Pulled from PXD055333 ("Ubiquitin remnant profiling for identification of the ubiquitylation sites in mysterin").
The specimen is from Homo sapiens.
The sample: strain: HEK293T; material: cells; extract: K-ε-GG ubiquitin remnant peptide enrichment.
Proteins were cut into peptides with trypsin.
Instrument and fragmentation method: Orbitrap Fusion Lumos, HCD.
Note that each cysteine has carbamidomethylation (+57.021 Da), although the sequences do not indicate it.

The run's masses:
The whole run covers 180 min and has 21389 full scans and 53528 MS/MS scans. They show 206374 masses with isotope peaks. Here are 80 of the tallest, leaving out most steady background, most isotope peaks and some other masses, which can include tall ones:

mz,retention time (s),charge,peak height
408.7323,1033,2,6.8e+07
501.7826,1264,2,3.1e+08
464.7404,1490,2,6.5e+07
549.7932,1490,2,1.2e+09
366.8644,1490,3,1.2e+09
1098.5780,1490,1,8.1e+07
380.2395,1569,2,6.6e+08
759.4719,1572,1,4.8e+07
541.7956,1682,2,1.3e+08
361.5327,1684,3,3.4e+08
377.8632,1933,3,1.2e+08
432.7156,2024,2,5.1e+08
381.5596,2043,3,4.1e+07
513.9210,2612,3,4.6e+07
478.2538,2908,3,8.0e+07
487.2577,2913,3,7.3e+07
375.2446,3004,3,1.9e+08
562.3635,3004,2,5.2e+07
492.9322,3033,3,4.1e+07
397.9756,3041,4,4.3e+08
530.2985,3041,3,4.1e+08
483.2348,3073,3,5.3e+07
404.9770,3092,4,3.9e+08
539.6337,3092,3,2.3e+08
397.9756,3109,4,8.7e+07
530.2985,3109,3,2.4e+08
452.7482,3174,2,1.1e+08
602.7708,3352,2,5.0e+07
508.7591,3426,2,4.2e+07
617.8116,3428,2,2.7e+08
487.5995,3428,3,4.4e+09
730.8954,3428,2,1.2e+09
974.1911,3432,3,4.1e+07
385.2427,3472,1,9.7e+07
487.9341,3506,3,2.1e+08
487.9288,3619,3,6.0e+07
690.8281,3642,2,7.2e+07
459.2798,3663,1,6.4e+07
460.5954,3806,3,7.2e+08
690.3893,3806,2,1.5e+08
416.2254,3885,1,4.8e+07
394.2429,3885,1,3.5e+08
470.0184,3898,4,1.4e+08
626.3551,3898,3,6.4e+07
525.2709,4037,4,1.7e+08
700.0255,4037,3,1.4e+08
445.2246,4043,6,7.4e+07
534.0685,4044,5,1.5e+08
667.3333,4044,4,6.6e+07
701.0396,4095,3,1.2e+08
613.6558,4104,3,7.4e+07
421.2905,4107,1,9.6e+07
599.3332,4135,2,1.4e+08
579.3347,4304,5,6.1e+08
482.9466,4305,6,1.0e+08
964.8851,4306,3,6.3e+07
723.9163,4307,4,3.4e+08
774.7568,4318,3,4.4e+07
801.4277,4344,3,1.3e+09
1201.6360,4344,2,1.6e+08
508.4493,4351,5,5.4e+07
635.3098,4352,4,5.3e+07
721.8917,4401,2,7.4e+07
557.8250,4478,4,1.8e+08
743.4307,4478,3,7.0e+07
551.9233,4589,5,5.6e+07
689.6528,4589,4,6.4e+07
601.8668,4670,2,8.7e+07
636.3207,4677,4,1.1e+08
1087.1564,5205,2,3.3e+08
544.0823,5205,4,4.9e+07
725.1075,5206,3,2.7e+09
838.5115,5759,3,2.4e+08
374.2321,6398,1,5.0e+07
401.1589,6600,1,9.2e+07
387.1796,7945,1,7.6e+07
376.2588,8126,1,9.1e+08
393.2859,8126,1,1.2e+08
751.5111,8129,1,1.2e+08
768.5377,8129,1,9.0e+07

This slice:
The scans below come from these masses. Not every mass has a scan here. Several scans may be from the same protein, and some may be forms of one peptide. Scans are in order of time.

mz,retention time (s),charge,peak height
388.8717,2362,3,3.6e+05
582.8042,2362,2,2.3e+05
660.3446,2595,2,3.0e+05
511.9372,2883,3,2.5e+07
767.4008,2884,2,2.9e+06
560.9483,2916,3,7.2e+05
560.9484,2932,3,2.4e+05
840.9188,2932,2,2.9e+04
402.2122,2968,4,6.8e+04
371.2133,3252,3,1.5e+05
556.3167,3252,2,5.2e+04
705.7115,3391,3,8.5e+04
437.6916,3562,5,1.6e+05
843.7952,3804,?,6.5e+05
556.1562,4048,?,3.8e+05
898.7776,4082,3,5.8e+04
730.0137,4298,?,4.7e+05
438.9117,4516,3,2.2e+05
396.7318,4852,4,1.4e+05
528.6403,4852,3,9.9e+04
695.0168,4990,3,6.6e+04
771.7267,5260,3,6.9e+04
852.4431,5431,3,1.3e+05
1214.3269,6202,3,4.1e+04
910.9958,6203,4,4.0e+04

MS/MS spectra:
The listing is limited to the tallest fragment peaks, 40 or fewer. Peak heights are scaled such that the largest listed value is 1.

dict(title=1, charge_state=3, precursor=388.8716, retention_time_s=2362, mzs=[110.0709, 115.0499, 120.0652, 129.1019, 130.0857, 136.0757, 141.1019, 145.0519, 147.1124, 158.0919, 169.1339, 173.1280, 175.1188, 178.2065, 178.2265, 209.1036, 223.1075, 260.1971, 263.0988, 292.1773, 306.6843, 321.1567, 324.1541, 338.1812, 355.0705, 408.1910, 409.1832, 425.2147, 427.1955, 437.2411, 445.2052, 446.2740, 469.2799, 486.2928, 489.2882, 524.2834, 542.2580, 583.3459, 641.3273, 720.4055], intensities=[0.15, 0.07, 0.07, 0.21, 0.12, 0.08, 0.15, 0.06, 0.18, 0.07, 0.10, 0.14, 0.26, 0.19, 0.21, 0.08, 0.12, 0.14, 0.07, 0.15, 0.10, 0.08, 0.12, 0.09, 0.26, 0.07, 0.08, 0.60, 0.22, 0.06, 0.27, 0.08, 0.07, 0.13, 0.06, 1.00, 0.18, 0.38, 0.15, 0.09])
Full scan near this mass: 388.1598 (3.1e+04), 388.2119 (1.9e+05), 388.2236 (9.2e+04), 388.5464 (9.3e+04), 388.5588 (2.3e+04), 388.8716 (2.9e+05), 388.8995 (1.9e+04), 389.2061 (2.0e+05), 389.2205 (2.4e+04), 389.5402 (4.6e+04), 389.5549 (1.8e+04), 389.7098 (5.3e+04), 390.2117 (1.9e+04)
Identified fragments:
175.1188: y1
338.1812: y2
425.2147: y3
524.2834: y4
720.4055: y6
445.2052: b3
223.1075: b3^2
542.2580: b4
641.3273: b5
158.0919: y1-NH3
321.1567: y2-NH3
408.1910: y3-NH3
427.1955: b3-H2O
136.0757: imm. Y
Candidates, best first: {"K[GG]SDPVVSYR": "99%"}
From: Elongation factor 2 (EEF2, P13639)

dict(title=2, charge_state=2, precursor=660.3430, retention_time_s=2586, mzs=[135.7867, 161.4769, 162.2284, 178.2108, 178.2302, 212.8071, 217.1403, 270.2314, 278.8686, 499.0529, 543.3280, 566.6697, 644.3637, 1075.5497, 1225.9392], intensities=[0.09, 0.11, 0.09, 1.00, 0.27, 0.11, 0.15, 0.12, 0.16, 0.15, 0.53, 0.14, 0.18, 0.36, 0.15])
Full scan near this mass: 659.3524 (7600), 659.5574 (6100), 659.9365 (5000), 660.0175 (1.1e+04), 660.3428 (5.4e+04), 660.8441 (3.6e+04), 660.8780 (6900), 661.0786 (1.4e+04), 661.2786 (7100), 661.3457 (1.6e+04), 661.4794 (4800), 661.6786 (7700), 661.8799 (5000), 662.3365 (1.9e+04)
Identified fragments:
543.3280: y4
644.3637: y5
1075.5497: y9
217.1403: a2
Candidates, best first: {"IMGPNYTPGK[GG]K": "75%", "IMGPNYTPGKK[GG]": "15%"}
The doubt is over which residue is modified.
From: Elongation factor 2 (EEF2, P13639)

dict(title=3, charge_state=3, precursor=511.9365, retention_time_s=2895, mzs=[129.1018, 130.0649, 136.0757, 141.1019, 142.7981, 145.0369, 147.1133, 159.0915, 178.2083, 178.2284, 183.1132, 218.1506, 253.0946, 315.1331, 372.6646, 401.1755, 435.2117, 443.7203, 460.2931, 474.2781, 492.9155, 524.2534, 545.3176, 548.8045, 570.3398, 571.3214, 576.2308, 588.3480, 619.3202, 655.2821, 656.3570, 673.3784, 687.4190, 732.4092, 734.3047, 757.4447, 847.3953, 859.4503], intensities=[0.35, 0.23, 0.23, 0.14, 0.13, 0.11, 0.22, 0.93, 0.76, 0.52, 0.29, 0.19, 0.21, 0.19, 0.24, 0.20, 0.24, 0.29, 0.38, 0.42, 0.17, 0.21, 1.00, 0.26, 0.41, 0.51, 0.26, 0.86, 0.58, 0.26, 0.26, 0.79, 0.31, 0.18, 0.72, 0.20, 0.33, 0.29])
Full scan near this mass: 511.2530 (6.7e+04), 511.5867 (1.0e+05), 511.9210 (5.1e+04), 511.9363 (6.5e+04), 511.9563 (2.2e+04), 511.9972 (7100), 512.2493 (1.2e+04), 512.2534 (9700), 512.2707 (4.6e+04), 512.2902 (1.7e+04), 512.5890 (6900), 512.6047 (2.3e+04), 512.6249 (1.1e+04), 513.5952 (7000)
Identified fragments:
147.1133: y1
218.1506: y2
460.2931: y3
588.3480: y4
687.4190: y5
734.3047: b6
847.3953: b7
129.1018: y1-H2O
570.3398: y4-H2O
571.3214: y4-NH3
Candidates, best first: {"[Acetyl]-TMDKSELVQK[GG]AK": "99%"}
From: 14-3-3 protein beta/alpha (YWHAB, P31946)

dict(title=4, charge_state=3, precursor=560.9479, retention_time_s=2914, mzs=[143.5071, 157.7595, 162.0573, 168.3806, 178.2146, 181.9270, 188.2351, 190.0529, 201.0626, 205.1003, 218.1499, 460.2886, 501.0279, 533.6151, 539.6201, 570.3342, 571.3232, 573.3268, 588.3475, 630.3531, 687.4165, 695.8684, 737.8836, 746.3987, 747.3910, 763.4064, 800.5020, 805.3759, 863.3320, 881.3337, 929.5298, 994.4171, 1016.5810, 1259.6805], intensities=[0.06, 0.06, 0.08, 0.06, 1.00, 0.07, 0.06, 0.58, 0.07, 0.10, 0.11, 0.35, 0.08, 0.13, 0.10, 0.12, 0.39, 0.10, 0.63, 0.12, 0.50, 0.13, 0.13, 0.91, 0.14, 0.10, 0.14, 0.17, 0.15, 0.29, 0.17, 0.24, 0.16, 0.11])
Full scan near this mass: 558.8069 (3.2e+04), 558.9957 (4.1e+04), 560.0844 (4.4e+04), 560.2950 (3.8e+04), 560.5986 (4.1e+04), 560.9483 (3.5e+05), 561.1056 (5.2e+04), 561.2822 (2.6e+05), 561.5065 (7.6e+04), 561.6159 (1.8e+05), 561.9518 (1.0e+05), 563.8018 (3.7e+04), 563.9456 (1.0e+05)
Compared with scan 3, this peptide measures about 147.03 Da heavier. The peaks in common include scan 3's y2, y3, y4 and y5. Shifted by that mass: that scan's b6 to 881.3337 (b7 here), b7 to 994.4171 (b8 here).
Identified fragments:
218.1499: y2
460.2886: y3
588.3475: y4
687.4165: y5
800.5020: y6
929.5298: y7
1016.5810: y8
1259.6805: y10
630.3531: y10^2
695.8684: y11^2
746.3987: y12^2
190.0529: b1
881.3337: b7
994.4171: b8
570.3342: y4-H2O
571.3232: y4-NH3
737.8836: y12-NH3^2
863.3320: b7-H2O
162.0573: a1
Candidates, best first: {"[Acetyl]-M[Oxidation]TMDKSELVQK[GG]AK": "98%"}
From: 14-3-3 protein beta/alpha (YWHAB, P31946)

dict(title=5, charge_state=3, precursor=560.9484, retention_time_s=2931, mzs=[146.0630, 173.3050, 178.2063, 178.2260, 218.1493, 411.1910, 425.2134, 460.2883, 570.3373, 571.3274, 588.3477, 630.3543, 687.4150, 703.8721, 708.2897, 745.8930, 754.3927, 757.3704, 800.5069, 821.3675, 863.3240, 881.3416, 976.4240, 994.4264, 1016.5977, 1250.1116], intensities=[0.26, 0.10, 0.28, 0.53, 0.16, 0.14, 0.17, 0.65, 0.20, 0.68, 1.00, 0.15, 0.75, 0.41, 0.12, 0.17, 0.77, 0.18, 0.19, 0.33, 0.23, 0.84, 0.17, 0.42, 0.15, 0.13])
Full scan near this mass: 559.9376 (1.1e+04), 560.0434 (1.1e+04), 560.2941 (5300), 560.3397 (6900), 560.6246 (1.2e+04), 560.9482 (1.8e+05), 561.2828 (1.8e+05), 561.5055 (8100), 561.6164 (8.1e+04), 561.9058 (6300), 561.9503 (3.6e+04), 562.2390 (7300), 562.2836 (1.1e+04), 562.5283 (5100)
Same precursor as scan 4 and at about the same time. A modification may sit on another residue here, which would move the fragments between the two sites. Shared peaks include scan 4's b7, b8, y2, y3, y4, y5, y6 and y10^2.
Identified fragments:
218.1493: y2
460.2883: y3
588.3477: y4
687.4150: y5
800.5069: y6
630.3543: y10^2
703.8721: y11^2
754.3927: y12^2
881.3416: b7
994.4264: b8
570.3373: y4-H2O
571.3274: y4-NH3
863.3240: b7-H2O
976.4240: b8-H2O
146.0630: a1
Candidates, best first: {"[Acetyl]-MTM[Oxidation]DKSELVQK[GG]AK": "95%"}
From: 14-3-3 protein beta/alpha (YWHAB, P31946)

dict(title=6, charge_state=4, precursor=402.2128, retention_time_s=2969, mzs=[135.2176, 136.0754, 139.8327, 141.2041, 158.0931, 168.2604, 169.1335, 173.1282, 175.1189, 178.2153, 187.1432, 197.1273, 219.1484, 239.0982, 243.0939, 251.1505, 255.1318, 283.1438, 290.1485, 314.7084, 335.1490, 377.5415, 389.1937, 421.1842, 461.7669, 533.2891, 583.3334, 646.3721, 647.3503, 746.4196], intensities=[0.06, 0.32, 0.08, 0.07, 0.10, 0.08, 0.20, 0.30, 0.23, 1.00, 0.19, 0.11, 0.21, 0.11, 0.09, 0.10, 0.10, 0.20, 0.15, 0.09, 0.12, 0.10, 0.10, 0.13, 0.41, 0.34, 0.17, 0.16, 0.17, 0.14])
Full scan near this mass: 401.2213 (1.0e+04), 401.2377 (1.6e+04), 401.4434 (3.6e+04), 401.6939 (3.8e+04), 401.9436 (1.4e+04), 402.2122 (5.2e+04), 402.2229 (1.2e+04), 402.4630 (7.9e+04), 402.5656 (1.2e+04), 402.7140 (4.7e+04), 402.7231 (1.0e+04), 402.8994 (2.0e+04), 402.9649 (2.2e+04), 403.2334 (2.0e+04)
Identified fragments:
175.1189: y1
290.1485: y2
421.1842: y3
389.1937: y5^2
158.0931: y1-NH3
Candidates, best first: {"IKPVLMM[Oxidation]NK[GG]MDR": "40%", "IKPVLM[Oxidation]MNK[GG]MDR": "40%", "IK[GG]PVLM[Oxidation]MNKMDR": "5%"}
The doubt is over which residue is modified.
From: Elongation factor 2 (EEF2, P13639)

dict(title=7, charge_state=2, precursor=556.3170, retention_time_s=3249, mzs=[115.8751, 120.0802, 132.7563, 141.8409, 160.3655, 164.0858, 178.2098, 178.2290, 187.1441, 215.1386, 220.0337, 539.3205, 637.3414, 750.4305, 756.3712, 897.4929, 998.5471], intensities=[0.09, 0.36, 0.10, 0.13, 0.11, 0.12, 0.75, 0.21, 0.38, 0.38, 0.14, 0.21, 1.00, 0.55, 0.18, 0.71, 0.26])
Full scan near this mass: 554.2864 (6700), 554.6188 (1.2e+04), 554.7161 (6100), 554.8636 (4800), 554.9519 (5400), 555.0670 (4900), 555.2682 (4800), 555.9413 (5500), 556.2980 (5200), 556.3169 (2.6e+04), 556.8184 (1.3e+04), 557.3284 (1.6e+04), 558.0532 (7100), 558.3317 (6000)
Identified fragments:
637.3414: y4
750.4305: y5
897.4929: y6
998.5471: y7
215.1386: b2
187.1441: a2
120.0802: imm. F
Candidates, best first: {"LTFLGK[GG]YR": "99%"}
From: Nuclear pore complex protein Nup85 (NUP85, Q9BW27)

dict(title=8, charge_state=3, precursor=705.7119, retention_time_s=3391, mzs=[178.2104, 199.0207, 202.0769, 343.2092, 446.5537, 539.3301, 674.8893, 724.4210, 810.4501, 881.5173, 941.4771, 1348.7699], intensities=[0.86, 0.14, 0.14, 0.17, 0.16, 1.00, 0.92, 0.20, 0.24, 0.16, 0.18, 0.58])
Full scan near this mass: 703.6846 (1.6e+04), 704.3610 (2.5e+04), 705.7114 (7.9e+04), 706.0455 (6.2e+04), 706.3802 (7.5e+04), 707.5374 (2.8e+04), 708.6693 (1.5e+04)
Identified fragments:
343.2092: y3
539.3301: y5
881.5173: y8
1348.7699: y11
674.8893: y11^2
724.4210: y12^2
810.4501: internal PQK[GG]QTL
Candidates, best first: {"TTNYSTVPQK[GG]QTLPVAPR": "90%"}
From: Zinc finger CCCH domain-containing protein 14 (ZC3H14, Q6PJT7)

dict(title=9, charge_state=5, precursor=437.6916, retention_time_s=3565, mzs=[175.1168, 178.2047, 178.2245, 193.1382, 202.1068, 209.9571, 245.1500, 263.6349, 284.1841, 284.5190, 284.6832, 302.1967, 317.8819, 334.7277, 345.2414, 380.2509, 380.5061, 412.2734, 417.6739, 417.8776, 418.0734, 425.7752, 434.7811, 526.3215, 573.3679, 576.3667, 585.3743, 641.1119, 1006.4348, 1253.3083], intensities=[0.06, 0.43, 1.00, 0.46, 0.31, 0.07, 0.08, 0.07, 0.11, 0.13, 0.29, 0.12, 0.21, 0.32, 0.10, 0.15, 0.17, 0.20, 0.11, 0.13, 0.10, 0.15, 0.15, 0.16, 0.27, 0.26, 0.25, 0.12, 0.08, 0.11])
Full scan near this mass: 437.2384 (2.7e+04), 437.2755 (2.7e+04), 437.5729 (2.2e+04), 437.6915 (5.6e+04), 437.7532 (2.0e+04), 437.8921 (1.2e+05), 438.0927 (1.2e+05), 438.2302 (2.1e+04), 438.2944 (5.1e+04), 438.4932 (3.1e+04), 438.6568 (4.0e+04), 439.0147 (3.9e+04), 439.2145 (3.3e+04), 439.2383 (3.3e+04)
Identified fragments: -
Candidates, best first: unknown

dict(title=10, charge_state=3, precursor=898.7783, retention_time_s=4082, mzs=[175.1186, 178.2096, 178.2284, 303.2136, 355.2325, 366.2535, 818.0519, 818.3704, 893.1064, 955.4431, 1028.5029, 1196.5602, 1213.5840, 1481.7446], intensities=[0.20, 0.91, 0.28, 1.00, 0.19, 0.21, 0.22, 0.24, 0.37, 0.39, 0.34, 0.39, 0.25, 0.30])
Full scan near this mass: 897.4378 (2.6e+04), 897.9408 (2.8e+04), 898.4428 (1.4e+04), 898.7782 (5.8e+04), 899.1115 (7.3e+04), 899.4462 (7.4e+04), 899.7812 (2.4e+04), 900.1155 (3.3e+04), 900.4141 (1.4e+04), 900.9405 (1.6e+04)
Identified fragments: -
Candidates, best first: none found

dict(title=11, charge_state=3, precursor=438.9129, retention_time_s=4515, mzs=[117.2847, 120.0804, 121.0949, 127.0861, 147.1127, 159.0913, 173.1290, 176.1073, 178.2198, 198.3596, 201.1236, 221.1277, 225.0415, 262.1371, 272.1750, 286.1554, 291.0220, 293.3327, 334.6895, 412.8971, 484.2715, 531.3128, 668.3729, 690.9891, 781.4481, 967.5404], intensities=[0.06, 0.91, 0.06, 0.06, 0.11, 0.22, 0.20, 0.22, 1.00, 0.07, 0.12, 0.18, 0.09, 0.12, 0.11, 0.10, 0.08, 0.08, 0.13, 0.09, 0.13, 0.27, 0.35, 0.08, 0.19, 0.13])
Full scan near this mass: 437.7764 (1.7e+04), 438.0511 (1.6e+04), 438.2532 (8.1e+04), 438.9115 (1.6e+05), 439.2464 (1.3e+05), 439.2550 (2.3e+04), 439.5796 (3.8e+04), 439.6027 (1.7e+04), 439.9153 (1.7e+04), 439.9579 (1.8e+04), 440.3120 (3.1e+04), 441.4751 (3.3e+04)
Identified fragments:
147.1127: y1
262.1371: y2
531.3128: y5
668.3729: y6
334.6895: y6^2
967.5404: y8
484.2715: y8^2
221.1277: a2
173.1290: internal TV-CO
201.1236: internal TV
286.1554: internal VW
120.0804: imm. F
159.0913: imm. W
Candidates, best first: {"FTVWLHGVLDK": "99%"}
From: Zinc finger CCCH domain-containing protein 14 (ZC3H14, Q6PJT7)

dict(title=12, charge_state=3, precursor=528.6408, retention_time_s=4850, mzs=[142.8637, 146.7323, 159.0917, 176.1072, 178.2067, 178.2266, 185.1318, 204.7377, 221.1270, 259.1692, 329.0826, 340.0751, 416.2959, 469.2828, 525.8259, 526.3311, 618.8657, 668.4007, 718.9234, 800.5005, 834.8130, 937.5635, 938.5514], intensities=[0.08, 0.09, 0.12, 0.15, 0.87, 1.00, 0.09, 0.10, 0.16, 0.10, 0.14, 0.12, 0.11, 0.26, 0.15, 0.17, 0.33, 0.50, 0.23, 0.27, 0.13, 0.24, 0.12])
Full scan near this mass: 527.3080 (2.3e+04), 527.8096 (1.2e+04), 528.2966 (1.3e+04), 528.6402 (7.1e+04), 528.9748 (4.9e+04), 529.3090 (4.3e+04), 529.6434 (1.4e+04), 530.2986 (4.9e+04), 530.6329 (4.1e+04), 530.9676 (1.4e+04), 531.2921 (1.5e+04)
Compared with scan 11, the neutral mass is about 269.18 Da heavier. Moved by the same mass, divided by the ion's charge: that scan's y1 to 416.2959 (y3 here), y5 to 800.5005 (y7 here), y6 to 937.5635 (y8 here), y6^2 to 469.2828 (y8^2 here), y8^2 to 618.8657 (y10^2 here).
Identified fragments:
416.2959: y3
800.5005: y7
937.5635: y8
469.2828: y8^2
525.8259: y9^2
618.8657: y10^2
668.4007: y11^2
718.9234: y12^2
221.1270: a2
159.0917: imm. W
526.3311: y9^2 isotope
Candidates, best first: {"FTVWLHGVLDKLR": "99%"}
From: Zinc finger CCCH domain-containing protein 14 (ZC3H14, Q6PJT7)

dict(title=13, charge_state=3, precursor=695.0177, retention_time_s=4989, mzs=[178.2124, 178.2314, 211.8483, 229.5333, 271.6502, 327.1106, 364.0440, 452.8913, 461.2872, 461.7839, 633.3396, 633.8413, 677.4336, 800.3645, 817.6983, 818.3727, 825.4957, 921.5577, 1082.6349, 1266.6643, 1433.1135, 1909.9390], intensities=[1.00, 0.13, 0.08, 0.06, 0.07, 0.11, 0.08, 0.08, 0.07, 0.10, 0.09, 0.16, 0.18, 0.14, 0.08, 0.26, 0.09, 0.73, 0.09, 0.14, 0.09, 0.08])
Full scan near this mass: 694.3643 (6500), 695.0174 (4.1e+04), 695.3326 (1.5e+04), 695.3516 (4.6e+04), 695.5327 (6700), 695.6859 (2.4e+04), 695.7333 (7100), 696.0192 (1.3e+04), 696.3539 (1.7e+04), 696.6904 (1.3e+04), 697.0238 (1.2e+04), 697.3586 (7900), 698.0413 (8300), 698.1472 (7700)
Identified fragments:
677.4336: y5
921.5577: y7
461.2872: y7^2
633.3396: y10^2
818.3727: b6
800.3645: b6-H2O
Candidates, best first: {"EK[GG]SEMVPSCPFIYIIR": "60%"}
From: Nuclear pore complex protein Nup85 (NUP85, Q9BW27), if the peptide is right

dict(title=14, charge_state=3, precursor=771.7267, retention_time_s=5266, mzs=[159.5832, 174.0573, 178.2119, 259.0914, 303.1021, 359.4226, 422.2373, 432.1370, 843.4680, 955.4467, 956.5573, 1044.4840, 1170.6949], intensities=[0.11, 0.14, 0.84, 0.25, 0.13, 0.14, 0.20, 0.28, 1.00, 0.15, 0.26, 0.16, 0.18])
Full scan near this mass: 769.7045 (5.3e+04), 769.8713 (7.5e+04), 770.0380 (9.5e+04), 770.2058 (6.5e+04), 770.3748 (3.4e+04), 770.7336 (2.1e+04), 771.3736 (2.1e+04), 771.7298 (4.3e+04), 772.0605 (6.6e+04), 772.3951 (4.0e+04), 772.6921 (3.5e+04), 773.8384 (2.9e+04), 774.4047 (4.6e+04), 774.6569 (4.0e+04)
Identified fragments:
843.4680: y7
422.2373: y7^2
956.5573: y8
1170.6949: y10
174.0573: b1
303.1021: b2
432.1370: b3
259.0914: internal EE
Candidates, best first: {"[Acetyl]-MEELDGEPTVTLIPGVNSK[GG]K": "85%"}
From: Nuclear pore complex protein Nup85 (NUP85, Q9BW27)

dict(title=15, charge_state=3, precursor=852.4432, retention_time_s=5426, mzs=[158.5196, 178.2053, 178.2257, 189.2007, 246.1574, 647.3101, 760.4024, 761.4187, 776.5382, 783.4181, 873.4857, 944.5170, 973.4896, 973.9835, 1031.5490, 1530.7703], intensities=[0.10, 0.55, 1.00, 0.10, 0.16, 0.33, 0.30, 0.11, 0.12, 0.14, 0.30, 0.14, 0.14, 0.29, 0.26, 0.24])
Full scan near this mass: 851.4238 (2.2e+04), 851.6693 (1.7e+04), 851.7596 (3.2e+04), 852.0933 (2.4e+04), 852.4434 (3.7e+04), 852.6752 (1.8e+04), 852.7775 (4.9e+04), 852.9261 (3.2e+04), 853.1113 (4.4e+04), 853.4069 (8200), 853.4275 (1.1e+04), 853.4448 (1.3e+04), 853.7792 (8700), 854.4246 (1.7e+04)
Identified fragments:
246.1574: y2
647.3101: y6
760.4024: y7
873.4857: y8
944.5170: y9
1031.5490: y10
1530.7703: y15
783.4181: b8
Candidates, best first: {"SPASIEVVK[GG]PMEAASAILSQADAR": "90%"}
From: Guanine nucleotide-binding protein-like 3 (GNL3, Q9BVP2)

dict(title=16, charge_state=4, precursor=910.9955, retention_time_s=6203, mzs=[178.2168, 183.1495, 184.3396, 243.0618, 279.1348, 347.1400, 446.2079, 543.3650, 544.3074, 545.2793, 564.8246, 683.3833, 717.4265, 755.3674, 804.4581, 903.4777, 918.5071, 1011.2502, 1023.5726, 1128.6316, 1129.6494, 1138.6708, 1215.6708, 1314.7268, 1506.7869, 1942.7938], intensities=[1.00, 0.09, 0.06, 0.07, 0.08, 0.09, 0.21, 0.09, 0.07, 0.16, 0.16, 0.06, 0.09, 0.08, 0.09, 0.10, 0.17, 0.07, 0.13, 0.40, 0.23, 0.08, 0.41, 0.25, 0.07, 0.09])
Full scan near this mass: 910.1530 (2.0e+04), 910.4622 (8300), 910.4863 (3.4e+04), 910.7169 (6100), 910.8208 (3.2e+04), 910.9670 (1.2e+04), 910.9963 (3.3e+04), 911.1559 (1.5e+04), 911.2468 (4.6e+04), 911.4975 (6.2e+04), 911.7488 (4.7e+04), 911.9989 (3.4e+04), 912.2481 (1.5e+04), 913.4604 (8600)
Identified fragments:
543.3650: y5
717.4265: y7
804.4581: y8
918.5071: y9
1128.6316: y11
564.8246: y11^2
1215.6708: y12
1314.7268: y13
347.1400: b3
446.2079: b4
545.2793: b5
Candidates, best first: {"SMQVVPLDK[GG]QITIIDSPSFIVSPLNSSSALALR": "90%"}
From: Guanine nucleotide-binding protein-like 3 (GNL3, Q9BVP2)

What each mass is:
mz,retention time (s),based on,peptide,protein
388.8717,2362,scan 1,K[GG]SDPVVSYR,EEF2
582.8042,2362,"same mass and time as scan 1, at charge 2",K[GG]SDPVVSYR,EEF2
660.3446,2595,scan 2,IMGPNYTPGK[GG]K (site uncertain),EEF2
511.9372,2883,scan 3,[Acetyl]-TMDKSELVQK[GG]AK,YWHAB
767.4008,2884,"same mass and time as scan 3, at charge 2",[Acetyl]-TMDKSELVQK[GG]AK,YWHAB
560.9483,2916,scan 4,[Acetyl]-M[Oxidation]TMDKSELVQK[GG]AK,YWHAB
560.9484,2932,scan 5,[Acetyl]-MTM[Oxidation]DKSELVQK[GG]AK,YWHAB
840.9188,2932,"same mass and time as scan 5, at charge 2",[Acetyl]-MTM[Oxidation]DKSELVQK[GG]AK,YWHAB
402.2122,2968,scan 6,IKPVLMM[Oxidation]NK[GG]MDR (site uncertain),EEF2
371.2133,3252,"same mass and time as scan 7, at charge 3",LTFLGK[GG]YR,NUP85
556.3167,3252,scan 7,LTFLGK[GG]YR,NUP85
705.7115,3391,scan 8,TTNYSTVPQK[GG]QTLPVAPR,ZC3H14
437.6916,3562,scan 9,not assigned,-
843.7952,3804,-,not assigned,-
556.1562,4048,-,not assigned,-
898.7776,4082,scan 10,not assigned,-
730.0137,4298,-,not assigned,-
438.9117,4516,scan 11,FTVWLHGVLDK,ZC3H14
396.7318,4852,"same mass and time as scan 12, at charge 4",FTVWLHGVLDKLR,ZC3H14
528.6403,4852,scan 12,FTVWLHGVLDKLR,ZC3H14
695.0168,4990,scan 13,EK[GG]SEMVPSCPFIYIIR (uncertain),"NUP85, if the peptide is right"
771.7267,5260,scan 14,[Acetyl]-MEELDGEPTVTLIPGVNSK[GG]K,NUP85
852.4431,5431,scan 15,SPASIEVVK[GG]PMEAASAILSQADAR,GNL3
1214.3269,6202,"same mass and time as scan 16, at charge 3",SMQVVPLDK[GG]QITIIDSPSFIVSPLNSSSALALR,GNL3
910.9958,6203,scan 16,SMQVVPLDK[GG]QITIIDSPSFIVSPLNSSSALALR,GNL3

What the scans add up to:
- Scans 1, 2 and 6: 3 peptides of Elongation factor 2 (EEF2, P13639). These scans cover residues 151-162, 429-439 and 572-580 of its 858 residues.
- Scans 3, 4 and 5: 2 peptides of 14-3-3 protein beta/alpha (YWHAB, P31946). These scans cover residues 1-13 of its 246 residues.
- Scans 7 and 14: 2 peptides of Nuclear pore complex protein Nup85 (NUP85, Q9BW27). These scans cover residues 1-20 and 535-542 of its 656 residues. Scan 13 may belong here too.
- Scans 8, 11 and 12: 3 peptides of Zinc finger CCCH domain-containing protein 14 (ZC3H14, Q6PJT7). These scans cover residues 62-74 and 369-386 of its 736 residues.
- Scans 15 and 16: 2 peptides of Guanine nucleotide-binding protein-like 3 (GNL3, Q9BVP2). These scans cover residues 291-347 of its 549 residues.